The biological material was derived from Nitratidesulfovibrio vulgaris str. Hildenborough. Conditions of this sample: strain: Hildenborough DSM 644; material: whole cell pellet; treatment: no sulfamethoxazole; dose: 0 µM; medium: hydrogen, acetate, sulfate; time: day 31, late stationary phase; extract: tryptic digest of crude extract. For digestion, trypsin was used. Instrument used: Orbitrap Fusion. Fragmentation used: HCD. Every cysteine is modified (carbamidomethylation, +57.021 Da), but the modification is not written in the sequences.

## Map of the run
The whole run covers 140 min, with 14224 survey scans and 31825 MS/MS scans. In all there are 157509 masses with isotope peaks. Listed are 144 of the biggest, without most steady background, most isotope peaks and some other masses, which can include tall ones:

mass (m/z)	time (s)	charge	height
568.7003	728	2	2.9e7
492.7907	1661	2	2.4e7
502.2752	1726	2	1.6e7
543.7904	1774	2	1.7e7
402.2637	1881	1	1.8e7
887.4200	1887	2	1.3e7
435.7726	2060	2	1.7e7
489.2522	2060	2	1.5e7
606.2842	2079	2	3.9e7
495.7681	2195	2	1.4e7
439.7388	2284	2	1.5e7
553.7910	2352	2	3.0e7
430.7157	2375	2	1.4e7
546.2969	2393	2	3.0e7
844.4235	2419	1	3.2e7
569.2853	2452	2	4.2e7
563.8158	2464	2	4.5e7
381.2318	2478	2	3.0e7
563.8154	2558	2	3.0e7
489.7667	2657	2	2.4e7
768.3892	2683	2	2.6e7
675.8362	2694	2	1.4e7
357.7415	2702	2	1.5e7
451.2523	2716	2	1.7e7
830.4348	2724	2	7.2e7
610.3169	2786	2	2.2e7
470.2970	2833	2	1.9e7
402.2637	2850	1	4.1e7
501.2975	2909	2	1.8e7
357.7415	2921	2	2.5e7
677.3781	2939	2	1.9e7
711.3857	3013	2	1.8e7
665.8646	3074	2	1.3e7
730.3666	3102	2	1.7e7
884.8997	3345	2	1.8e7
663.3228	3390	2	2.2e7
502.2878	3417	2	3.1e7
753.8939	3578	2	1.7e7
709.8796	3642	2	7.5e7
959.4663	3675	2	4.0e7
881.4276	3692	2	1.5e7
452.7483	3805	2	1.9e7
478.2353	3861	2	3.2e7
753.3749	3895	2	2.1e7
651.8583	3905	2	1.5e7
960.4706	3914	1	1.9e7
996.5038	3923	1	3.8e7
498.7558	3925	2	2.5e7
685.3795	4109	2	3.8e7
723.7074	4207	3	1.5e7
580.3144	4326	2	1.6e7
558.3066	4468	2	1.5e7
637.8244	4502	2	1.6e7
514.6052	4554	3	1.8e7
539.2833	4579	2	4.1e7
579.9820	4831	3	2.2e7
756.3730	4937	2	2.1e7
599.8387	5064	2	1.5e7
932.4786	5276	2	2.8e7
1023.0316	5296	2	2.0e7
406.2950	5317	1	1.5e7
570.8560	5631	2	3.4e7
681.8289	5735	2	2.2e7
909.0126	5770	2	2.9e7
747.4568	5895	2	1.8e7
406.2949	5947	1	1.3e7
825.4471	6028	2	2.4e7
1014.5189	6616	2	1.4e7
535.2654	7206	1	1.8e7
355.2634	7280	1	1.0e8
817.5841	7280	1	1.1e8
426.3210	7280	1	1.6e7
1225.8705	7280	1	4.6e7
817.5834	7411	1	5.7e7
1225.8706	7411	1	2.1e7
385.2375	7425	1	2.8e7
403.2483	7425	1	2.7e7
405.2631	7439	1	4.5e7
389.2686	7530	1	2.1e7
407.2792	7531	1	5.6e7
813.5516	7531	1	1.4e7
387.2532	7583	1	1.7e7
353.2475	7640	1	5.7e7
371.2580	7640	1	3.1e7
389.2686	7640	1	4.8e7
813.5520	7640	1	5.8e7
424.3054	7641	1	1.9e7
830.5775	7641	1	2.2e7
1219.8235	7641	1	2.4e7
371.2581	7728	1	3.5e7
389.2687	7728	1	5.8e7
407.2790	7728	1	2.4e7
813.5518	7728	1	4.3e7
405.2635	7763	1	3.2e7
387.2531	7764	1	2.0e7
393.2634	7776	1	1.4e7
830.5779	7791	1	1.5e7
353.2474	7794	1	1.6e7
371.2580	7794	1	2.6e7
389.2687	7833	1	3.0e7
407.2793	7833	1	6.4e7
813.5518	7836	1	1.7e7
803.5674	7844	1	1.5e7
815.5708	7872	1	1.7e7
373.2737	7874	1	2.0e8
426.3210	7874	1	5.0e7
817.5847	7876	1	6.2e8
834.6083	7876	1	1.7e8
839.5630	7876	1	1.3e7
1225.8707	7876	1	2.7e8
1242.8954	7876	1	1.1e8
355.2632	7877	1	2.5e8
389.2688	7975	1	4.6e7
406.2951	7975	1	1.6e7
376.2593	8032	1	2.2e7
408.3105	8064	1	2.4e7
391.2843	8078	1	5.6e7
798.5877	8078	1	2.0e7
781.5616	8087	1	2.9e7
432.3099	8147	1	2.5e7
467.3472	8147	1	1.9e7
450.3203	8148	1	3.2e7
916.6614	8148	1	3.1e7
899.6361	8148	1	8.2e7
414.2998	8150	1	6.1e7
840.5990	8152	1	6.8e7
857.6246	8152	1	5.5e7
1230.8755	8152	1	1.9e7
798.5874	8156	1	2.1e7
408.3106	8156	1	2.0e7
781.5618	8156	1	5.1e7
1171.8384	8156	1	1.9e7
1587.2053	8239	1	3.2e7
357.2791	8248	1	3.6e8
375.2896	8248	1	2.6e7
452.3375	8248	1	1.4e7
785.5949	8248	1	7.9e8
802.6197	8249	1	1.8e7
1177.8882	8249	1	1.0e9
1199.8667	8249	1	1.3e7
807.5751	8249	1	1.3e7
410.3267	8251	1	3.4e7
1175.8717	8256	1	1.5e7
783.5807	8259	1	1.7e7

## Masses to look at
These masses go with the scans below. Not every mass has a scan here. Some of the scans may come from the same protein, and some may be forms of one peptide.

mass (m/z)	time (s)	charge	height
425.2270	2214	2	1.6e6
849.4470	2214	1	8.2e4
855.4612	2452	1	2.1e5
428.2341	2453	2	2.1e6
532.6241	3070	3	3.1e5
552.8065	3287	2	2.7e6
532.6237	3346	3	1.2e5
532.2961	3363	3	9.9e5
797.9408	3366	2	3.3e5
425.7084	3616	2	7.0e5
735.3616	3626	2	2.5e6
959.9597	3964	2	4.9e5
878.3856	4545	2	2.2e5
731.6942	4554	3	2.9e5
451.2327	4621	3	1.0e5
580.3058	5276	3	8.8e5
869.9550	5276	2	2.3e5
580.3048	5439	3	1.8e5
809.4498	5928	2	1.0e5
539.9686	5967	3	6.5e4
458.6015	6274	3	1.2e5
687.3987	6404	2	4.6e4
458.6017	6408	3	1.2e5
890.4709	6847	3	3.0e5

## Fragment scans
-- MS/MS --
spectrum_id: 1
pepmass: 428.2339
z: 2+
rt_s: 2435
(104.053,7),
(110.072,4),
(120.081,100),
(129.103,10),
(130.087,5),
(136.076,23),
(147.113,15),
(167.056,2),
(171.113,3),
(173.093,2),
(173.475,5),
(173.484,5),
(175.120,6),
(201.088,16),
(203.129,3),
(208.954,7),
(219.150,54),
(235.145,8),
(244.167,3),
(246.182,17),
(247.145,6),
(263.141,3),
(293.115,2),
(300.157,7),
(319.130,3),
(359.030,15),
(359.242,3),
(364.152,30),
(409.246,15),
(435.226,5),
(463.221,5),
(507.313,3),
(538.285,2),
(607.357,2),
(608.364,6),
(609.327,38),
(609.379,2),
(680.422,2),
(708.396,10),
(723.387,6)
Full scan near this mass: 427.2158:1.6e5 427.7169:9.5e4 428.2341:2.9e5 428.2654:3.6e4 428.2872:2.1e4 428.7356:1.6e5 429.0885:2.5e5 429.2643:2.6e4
Assignments: {"147.113": "y1 +K", "246.182": "y2 +V", "409.246": "y3 +Y", "538.285": "y4 +E", "609.327": "y5 +A", "708.396": "y6 +V", "247.145": "b2 +FV", "129.103": "y1-H2O", "130.087": "y1-NH3", "219.150": "a2", "171.113": "int VA", "173.093": "int AE-CO", "201.088": "int AE", "235.145": "int YV-CO", "263.141": "int YV", "293.115": "int EY", "300.157": "int VAE", "364.152": "int AEY", "463.221": "int VAEY", "120.081": "imm F", "136.076": "imm Y"}
Interpretation: FVAEYVK
Match confidence: 0.99
Other possibilities: n/a
From: Menaquinone reductase, multiheme cytochrome c subunit (qrcA, P0DOV3)

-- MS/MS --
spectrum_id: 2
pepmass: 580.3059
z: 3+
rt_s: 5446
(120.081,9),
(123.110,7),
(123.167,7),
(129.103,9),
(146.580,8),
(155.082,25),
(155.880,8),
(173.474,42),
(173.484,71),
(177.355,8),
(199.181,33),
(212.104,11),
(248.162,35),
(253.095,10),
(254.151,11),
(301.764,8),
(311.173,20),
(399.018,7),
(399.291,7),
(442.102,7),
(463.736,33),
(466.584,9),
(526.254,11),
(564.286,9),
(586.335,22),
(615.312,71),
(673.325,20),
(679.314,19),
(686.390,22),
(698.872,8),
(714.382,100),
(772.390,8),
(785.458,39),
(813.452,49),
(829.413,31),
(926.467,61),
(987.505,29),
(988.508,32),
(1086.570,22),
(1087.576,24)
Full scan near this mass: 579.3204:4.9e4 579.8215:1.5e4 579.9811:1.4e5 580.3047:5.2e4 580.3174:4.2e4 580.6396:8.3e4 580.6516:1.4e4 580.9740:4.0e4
Assignments: {"248.162": "y2 +TK", "526.254": "y4 +YD", "673.325": "y5 +F", "772.390": "y6 +V", "829.413": "y7 +G", "926.467": "y8 +P", "463.736": "y8++", "615.312": "b5", "714.382": "b6 +V", "813.452": "b7 +V", "129.103": "y1-H2O", "686.390": "a6", "785.458": "a7", "155.082": "int PG", "254.151": "int VPG", "564.286": "int PGVFY", "679.314": "int PGVFYD", "120.081": "imm F"}
Interpretation: LRSEEVVPGVFYDTK
Match confidence: 0.99
Other possibilities: n/a
From: Large ribosomal subunit protein bL25 (rplY, Q72BR0)

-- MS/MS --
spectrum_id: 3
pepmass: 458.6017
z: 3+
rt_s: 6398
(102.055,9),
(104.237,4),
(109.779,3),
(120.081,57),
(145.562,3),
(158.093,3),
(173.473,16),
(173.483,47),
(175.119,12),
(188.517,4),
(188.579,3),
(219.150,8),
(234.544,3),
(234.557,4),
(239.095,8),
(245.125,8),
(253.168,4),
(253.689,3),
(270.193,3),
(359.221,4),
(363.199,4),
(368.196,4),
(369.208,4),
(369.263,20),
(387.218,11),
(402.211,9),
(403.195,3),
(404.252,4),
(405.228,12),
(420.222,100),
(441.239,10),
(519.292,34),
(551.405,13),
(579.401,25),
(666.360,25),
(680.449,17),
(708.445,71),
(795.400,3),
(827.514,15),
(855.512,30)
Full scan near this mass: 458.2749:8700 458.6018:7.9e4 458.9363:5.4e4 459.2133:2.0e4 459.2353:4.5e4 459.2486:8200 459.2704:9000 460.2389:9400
Assignments: {"175.119": "y1 +R", "363.199": "y3 +TS", "420.222": "y4 +G", "519.292": "y5 +V", "666.360": "y6 +F", "795.400": "y7 +E", "270.193": "b2 +IR", "369.263": "b3 +V", "579.401": "b5 +PL", "708.445": "b6 +E", "855.512": "b7 +F", "158.093": "y1-NH3", "245.125": "y2-NH3", "402.211": "y4-H2O", "403.195": "y4-NH3", "253.168": "b2-NH3", "551.405": "a5", "680.449": "a6", "827.514": "a7", "102.055": "imm E", "120.081": "imm F"}
Interpretation: IRVPLEFVGTSR
Match confidence: 0.99
Other possibilities: n/a
From: Large ribosomal subunit protein bL25 (rplY, Q72BR0)

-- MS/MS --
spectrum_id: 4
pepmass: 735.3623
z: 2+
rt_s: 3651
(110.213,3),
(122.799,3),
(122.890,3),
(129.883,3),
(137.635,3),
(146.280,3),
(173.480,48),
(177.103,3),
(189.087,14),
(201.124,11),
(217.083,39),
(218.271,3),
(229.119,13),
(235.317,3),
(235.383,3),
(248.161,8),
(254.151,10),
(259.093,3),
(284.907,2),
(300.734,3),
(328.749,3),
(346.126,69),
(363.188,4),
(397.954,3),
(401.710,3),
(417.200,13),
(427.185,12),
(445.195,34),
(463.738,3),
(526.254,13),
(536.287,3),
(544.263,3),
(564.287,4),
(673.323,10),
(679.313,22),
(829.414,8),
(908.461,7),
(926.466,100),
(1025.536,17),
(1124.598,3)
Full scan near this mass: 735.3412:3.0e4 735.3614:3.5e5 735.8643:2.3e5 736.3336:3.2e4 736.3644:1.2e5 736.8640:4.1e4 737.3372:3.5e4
Compared with scan 2, this peptide measures about 269.19 Da lighter. Shared peaks include scan 2's y2, y4, y5, y7, y8 and y8++. Shifted by that mass: that scan's b5 to 346.126 (b3 here), b6 to 445.195 (b4 here), b7 to 544.263 (b5 here).
Assignments: {"248.161": "y2 +TK", "363.188": "y3 +D", "526.254": "y4 +Y", "673.323": "y5 +F", "829.414": "y7 +GV", "926.466": "y8 +P", "463.738": "y8++", "1025.536": "y9 +V", "1124.598": "y10 +V", "217.083": "b2 +SE", "346.126": "b3 +E", "445.195": "b4 +V", "544.263": "b5 +V", "908.461": "y8-H2O", "427.185": "b4-H2O", "189.087": "a2", "417.200": "a4", "201.124": "int EV-CO", "229.119": "int EV", "254.151": "int VPG", "259.093": "int EE", "564.287": "int PGVFY", "679.313": "int PGVFYD"}
Interpretation: SEEVVPGVFYDTK
Match confidence: 0.99
Other possibilities: n/a
From: Large ribosomal subunit protein bL25 (rplY, Q72BR0)

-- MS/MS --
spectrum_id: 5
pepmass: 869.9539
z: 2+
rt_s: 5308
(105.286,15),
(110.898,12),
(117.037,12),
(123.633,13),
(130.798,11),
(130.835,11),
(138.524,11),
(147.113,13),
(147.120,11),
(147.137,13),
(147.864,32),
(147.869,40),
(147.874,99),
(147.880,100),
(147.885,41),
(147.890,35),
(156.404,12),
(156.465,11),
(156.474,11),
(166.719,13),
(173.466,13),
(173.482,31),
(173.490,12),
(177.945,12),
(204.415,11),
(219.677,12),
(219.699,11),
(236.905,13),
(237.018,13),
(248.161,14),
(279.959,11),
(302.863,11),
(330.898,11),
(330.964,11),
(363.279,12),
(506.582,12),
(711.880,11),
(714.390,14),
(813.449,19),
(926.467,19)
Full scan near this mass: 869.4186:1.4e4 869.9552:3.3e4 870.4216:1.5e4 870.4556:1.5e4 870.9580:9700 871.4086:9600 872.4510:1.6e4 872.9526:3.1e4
The same neutral mass as scan 2, at another charge, but 2 min earlier. Recurring here: that scan's b7, y2 and y8.
Assignments: {"147.113": "y1 +K", "248.161": "y2 +T", "926.467": "y8", "813.449": "b7"}
Interpretation: LRSEEVVPGVFYDTK
Match confidence: 0.90
Other possibilities: n/a
From: Large ribosomal subunit protein bL25 (rplY, Q72BR0)

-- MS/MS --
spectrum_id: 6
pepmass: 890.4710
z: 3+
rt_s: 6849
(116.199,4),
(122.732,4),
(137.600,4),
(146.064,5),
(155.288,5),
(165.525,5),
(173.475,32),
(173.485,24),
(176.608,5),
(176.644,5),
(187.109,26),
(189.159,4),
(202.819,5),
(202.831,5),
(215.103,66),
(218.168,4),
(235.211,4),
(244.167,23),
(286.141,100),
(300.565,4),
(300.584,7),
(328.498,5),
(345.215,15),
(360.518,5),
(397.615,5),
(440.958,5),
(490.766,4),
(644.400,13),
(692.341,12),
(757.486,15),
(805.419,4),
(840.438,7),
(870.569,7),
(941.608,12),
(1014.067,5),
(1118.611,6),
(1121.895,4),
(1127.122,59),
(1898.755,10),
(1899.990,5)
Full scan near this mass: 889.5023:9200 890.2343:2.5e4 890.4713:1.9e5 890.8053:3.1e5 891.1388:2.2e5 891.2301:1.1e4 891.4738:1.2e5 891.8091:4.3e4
Assignments: {"244.167": "y2 +PK", "345.215": "y3 +T", "644.400": "y6 +SVL", "757.486": "y7 +L", "870.569": "y8 +I", "941.608": "y9 +A", "1014.067": "y19++", "1127.122": "y21++ +PE", "215.103": "b2 +DV", "286.141": "b3 +A", "1118.611": "y21-NH3++", "187.109": "a2"}
Interpretation: DVAMPEGVRPATNENFAILSVLTPK
Match confidence: 0.90
Other possibilities: n/a
From: Large ribosomal subunit protein bL25 (rplY, Q72BR0)

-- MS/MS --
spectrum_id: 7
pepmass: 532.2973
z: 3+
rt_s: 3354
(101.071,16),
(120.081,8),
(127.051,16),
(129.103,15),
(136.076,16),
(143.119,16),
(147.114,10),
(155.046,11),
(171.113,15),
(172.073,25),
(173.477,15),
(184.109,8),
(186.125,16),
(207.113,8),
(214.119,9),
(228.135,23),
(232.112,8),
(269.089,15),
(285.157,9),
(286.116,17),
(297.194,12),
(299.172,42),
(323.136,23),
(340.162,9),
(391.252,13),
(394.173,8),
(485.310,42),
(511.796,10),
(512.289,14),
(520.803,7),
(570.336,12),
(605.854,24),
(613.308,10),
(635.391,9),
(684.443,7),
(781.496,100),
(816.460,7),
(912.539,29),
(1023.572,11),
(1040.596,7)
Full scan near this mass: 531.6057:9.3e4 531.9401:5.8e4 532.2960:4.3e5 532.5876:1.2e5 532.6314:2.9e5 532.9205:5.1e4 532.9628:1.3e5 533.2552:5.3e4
Assignments: {"147.114": "y1 +K", "485.310": "y4 +PLQ", "684.443": "y6 +AK", "781.496": "y7 +P", "391.252": "y7++", "912.539": "y8 +M", "1040.596": "y9 +Q", "520.803": "y9++", "570.336": "y10++ +V", "605.854": "y11++ +A", "172.073": "b2 +GN", "286.116": "b3 +N", "129.103": "y1-H2O", "1023.572": "y9-NH3", "512.289": "y9-NH3++", "155.046": "b2-NH3", "269.089": "b3-NH3", "143.119": "int VA-CO", "171.113": "int VA", "186.125": "int NV-CO", "214.119": "int NV", "228.135": "int VQ", "285.157": "int NVA", "297.194": "int PAK", "299.172": "int AVQ", "635.391": "int PAKPLQ", "101.071": "imm Q"}
Interpretation: GNNVAVQMPAKPLQK
Match confidence: 0.99
Other possibilities: n/a
From: Large ribosomal subunit protein bL25 (rplY, Q72BR0)

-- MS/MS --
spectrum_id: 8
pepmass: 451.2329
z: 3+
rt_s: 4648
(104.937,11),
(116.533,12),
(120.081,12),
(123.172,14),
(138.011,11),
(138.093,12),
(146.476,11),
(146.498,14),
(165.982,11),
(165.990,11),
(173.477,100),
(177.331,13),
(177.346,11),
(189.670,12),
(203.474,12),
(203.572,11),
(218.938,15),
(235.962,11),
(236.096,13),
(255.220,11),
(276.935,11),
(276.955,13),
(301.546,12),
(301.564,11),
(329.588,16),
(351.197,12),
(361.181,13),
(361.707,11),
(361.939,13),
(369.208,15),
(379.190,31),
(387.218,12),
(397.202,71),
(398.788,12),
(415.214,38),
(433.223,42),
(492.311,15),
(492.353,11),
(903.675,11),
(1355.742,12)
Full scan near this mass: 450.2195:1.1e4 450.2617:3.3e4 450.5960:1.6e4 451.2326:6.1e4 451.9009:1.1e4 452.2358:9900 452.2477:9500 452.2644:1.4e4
Assignments: nothing assigned
Interpretation: none found

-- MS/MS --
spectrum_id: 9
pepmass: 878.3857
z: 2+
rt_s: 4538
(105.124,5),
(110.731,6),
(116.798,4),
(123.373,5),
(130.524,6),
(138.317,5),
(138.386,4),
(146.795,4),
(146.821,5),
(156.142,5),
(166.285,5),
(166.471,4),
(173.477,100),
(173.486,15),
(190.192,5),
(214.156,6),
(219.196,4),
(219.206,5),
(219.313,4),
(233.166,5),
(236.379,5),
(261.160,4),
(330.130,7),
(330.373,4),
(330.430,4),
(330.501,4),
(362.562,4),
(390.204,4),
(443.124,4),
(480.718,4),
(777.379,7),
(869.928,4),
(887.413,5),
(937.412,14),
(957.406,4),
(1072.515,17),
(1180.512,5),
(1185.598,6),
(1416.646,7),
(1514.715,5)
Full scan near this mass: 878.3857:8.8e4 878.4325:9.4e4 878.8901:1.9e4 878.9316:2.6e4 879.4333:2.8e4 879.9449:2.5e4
Assignments: {"777.379": "y7", "937.412": "y8 +C", "1180.512": "y10 +GW", "261.160": "b2 +LF", "390.204": "b3 +E", "233.166": "a2"}
Interpretation: LFEADGWCSGEELSR
Match confidence: 0.90
Other possibilities: n/a
From: Bifunctional ligase/repressor BirA (birA, Q728P6)

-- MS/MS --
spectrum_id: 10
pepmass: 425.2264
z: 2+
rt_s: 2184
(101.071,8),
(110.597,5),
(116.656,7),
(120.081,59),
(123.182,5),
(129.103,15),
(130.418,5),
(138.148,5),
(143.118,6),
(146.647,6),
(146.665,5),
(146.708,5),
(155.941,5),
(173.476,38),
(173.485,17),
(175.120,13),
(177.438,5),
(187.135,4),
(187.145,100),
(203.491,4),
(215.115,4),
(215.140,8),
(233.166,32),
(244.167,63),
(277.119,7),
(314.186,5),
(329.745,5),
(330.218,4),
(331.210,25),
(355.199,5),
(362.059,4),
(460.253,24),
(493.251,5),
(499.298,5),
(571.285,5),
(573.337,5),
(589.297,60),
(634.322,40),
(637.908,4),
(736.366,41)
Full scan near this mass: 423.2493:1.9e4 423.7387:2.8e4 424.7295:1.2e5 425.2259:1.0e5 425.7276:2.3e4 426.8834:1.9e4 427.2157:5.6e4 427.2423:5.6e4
Assignments: {"175.120": "y1 +R", "331.210": "y3 +VG", "460.253": "y4 +E", "589.297": "y5 +E", "736.366": "y6 +F", "215.115": "y2-NH3", "314.186": "y3-NH3", "571.285": "y5-H2O", "233.166": "a2", "277.119": "int FE", "120.081": "imm F"}
Interpretation: LFEEVGR
Match confidence: 0.99
Other possibilities: n/a
From: Large ribosomal subunit protein bL25 (rplY, Q72BR0)

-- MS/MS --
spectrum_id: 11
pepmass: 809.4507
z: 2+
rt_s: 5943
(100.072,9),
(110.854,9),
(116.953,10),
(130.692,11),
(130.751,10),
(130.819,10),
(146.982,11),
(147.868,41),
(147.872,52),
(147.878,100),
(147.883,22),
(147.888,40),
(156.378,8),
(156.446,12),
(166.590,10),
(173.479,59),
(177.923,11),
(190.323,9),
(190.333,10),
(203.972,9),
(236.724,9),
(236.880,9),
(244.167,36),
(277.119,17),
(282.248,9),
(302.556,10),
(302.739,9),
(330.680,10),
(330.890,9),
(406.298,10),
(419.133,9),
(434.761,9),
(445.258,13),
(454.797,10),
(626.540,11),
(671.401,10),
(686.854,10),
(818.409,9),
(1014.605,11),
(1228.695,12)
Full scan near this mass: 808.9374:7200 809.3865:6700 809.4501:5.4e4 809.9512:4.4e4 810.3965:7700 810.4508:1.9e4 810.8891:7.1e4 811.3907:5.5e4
Assignments: {"244.167": "y2 +PK", "1014.605": "y9", "1228.695": "y11 +DV", "671.401": "y12++ +I", "277.119": "b2 +EF"}
Interpretation: EFIDVMSKPLTLPK
Match confidence: 0.90
Other possibilities: n/a
From: Large ribosomal subunit protein bL25 (rplY, Q72BR0)

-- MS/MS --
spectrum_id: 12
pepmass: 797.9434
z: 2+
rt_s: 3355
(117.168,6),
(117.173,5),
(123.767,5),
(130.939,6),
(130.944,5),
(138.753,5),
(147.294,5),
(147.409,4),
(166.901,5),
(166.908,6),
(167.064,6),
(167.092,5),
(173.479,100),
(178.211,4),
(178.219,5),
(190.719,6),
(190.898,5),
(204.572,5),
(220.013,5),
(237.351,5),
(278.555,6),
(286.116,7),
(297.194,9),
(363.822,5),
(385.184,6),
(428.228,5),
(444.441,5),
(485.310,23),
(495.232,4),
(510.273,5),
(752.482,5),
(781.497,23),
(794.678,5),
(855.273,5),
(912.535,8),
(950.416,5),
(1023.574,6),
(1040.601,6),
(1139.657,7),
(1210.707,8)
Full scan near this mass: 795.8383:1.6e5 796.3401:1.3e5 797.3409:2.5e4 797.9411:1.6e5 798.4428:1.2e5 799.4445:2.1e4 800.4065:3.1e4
The same neutral mass as scan 7, in a different charge state and at about the same time. Recurring here: scan 7's b3, y4, y7, y8 and y9.
Assignments: {"485.310": "y4", "781.497": "y7 +PAK", "912.535": "y8 +M", "1040.601": "y9 +Q", "1139.657": "y10 +V", "1210.707": "y11 +A", "286.116": "b3 +GNN", "385.184": "b4 +V", "1023.574": "y9-NH3", "297.194": "int PAK"}
Interpretation: GNNVAVQMPAKPLQK
Match confidence: 0.99
Other possibilities: n/a
From: Large ribosomal subunit protein bL25 (rplY, Q72BR0)

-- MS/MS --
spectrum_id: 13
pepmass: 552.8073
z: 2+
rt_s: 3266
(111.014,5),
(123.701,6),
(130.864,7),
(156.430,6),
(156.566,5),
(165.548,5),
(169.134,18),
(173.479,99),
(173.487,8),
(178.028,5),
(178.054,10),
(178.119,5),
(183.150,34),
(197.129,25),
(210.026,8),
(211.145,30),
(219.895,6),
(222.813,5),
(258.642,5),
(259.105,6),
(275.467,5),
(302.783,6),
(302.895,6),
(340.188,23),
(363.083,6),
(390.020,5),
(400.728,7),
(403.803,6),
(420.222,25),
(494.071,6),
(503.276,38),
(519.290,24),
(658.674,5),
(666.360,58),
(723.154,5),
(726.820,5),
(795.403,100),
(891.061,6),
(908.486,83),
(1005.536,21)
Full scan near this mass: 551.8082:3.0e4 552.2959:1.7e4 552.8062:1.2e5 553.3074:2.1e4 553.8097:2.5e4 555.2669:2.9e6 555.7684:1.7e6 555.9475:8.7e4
Relative to scan 3, this peptide measures about 269.18 Da lighter. Shared peaks include scan 3's y4, y5, y6 and y7.
Assignments: {"420.222": "y4", "519.290": "y5 +V", "666.360": "y6 +F", "795.403": "y7 +E", "908.486": "y8 +L", "1005.536": "y9 +P", "503.276": "y9++", "197.129": "b2 +VP", "169.134": "a2", "183.150": "int PL-CO", "211.145": "int PL", "340.188": "int PLE"}
Interpretation: VPLEFVGTSR
Match confidence: 0.99
Other possibilities: n/a
From: Large ribosomal subunit protein bL25 (rplY, Q72BR0)

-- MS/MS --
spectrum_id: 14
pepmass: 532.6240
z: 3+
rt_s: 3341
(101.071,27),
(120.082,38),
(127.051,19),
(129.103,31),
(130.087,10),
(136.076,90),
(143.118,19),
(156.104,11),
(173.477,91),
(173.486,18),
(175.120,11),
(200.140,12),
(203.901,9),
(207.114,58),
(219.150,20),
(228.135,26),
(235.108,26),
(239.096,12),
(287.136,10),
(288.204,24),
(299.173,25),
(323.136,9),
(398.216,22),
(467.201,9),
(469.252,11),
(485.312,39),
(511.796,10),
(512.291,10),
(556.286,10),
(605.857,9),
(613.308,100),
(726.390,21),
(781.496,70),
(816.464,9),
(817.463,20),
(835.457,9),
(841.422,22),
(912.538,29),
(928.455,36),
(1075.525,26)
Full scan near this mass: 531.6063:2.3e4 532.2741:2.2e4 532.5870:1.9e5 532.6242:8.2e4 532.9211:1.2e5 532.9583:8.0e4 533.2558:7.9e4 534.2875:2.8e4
Against scan 12, the neutral mass is about 0.98 Da heavier. The peaks in common include that scan's y4, y7 and y8.
Assignments: {"485.312": "y4", "781.496": "y7 +PAK", "912.538": "y8 +M", "605.857": "y11++ +AVQ", "556.286": "b11++", "129.103": "y1-H2O", "130.087": "y1-NH3", "512.291": "y9-NH3++", "101.071": "imm Q"}
Interpretation: GN[Deamidated]NVAVQMPAKPLQK
Match confidence: 0.60
Other possibilities: GNN[Deamidated]VAVQMPAKPLQK [0.20]
The doubt is over which residue is modified.
From: Large ribosomal subunit protein bL25 (rplY, Q72BR0), if the peptide is right

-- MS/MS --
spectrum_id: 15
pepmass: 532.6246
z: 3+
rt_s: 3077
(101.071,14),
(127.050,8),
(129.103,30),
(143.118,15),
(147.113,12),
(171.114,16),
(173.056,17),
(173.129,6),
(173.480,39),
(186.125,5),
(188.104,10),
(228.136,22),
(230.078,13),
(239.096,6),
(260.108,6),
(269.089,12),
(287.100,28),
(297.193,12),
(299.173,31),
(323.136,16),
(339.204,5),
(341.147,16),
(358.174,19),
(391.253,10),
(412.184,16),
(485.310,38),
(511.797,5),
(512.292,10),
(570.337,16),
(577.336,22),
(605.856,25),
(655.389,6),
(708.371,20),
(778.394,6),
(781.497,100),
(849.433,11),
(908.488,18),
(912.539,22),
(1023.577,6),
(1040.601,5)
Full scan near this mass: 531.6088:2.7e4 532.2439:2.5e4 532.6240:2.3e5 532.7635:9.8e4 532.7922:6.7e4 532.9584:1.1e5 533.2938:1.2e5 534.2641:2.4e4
Against scan 12, the neutral mass is about 0.98 Da heavier. Recurring here: that scan's y4, y7, y8 and y9. Moved by the same mass: that scan's b3 to 287.100.
Assignments: {"147.113": "y1 +K", "485.310": "y4 +PLQ", "781.497": "y7 +PAK", "391.253": "y7++", "912.539": "y8 +M", "1040.601": "y9 +Q", "570.337": "y10++ +V", "605.856": "y11++ +A", "655.389": "y12++ +V", "173.056": "b2 +GN[Deamidated]", "287.100": "b3 +N", "129.103": "y1-H2O", "1023.577": "y9-NH3", "512.292": "y9-NH3++", "269.089": "b3-H2O", "143.118": "int VA-CO", "171.114": "int VA", "228.136": "int VQ", "230.078": "int N[Deamidated]N", "260.108": "int QM", "297.193": "int PAK", "299.173": "int AVQ", "339.204": "int PLQ", "101.071": "imm Q"}
Interpretation: GN[Deamidated]NVAVQMPAKPLQK
Match confidence: 0.95
Other possibilities: n/a
From: Large ribosomal subunit protein bL25 (rplY, Q72BR0)

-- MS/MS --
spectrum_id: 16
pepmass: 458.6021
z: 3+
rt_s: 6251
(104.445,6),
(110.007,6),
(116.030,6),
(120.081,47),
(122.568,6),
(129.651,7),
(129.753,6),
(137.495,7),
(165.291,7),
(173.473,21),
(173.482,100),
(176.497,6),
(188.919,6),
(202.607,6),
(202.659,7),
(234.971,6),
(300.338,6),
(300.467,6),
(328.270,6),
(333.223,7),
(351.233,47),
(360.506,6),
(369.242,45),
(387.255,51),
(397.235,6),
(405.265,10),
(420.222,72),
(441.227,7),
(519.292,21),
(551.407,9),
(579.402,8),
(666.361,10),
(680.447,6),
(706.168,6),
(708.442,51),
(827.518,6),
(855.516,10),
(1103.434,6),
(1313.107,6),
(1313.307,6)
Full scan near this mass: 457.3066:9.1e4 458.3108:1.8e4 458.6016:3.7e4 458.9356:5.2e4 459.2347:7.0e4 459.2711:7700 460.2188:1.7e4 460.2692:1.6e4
The same precursor as scan 3, but 2 min earlier. Shared peaks include scan 3's b5, b6, b7, y4, y5 and y6.
Assignments: {"420.222": "y4", "519.292": "y5 +V", "666.361": "y6 +F", "579.402": "b5", "708.442": "b6 +E", "855.516": "b7 +F", "551.407": "a5", "680.447": "a6", "827.518": "a7", "120.081": "imm F"}
Interpretation: IRVPLEFVGTSR
Match confidence: 0.90
Other possibilities: n/a
From: Large ribosomal subunit protein bL25 (rplY, Q72BR0)

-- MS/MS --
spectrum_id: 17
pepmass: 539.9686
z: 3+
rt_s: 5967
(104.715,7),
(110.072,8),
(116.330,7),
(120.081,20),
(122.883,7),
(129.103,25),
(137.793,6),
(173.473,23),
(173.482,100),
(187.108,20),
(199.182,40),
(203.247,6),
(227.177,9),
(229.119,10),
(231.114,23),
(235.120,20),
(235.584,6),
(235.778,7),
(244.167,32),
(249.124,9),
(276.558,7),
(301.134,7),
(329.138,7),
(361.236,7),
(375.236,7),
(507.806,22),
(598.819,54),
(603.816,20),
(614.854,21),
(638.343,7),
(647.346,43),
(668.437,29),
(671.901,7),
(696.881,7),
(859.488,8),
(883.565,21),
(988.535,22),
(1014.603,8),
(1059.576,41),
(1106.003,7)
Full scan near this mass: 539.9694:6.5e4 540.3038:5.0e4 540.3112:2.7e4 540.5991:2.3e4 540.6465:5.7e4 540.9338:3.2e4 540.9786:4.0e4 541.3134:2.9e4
Assignments: {"244.167": "y2 +PK", "668.437": "y6", "883.565": "y8 +SK", "1014.603": "y9 +M", "507.806": "y9++", "614.854": "y11++ +DV", "129.103": "y1-H2O", "249.124": "a2", "120.081": "imm F"}
Interpretation: EFIDVMSKPLTLPK
Match confidence: 0.90
Other possibilities: n/a
From: Large ribosomal subunit protein bL25 (rplY, Q72BR0)
Probably co-isolated: IIVPHAEELEIISR, 3+, precursor 540.31. Ions: b2 227.177, y3 375.236, y7 859.488, y8 988.535, y9 1059.576

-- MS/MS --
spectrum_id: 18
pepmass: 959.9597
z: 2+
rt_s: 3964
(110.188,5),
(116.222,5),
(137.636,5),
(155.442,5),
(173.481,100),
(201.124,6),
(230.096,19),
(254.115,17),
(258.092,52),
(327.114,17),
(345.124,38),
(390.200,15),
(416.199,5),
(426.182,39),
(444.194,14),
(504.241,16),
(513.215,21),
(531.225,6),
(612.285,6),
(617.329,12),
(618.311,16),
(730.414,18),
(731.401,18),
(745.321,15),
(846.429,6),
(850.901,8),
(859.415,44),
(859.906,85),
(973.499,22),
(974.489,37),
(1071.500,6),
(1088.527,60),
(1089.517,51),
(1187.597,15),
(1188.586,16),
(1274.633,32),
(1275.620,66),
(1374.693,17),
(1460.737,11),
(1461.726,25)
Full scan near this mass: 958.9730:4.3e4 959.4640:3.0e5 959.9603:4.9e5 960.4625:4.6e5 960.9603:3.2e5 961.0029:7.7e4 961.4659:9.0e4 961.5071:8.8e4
Assignments: nothing assigned
Interpretation: unknown

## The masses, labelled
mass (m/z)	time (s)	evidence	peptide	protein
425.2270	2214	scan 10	LFEEVGR	rplY
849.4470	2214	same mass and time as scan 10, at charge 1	LFEEVGR	rplY
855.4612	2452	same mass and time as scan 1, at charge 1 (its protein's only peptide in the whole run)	FVAEYVK	qrcA (rests on one peptide)
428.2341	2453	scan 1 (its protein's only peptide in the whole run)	FVAEYVK	qrcA (rests on one peptide)
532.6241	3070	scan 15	GN[Deamidated]NVAVQMPAKPLQK	rplY
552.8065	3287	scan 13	VPLEFVGTSR	rplY
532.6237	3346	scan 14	GN[Deamidated]NVAVQMPAKPLQK (uncertain)	rplY, if the peptide is right
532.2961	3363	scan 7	GNNVAVQMPAKPLQK	rplY
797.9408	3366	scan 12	GNNVAVQMPAKPLQK	rplY
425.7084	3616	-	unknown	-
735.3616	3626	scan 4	SEEVVPGVFYDTK	rplY
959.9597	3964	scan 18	unknown	-
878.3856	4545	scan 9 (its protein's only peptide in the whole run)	LFEADGWCSGEELSR	birA (rests on one peptide)
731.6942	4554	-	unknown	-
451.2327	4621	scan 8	unknown	-
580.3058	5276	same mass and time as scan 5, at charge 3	LRSEEVVPGVFYDTK	rplY
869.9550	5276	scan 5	LRSEEVVPGVFYDTK	rplY
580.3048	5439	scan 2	LRSEEVVPGVFYDTK	rplY
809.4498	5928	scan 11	EFIDVMSKPLTLPK	rplY
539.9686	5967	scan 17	EFIDVMSKPLTLPK	rplY
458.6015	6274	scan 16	IRVPLEFVGTSR	rplY
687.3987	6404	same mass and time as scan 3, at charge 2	IRVPLEFVGTSR	rplY
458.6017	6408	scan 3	IRVPLEFVGTSR	rplY
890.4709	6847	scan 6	DVAMPEGVRPATNENFAILSVLTPK	rplY

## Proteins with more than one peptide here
- Scans 2, 3, 4, 5, 6, 7, 10, 11, 12, 13, 15, 16 and 17: 8 peptides of Large ribosomal subunit protein bL25 (rplY, Q72BR0). These scans cover residues 23-59, 108-119, 132-145 and 164-188 of its 190 residues. Scan 14 may belong here too.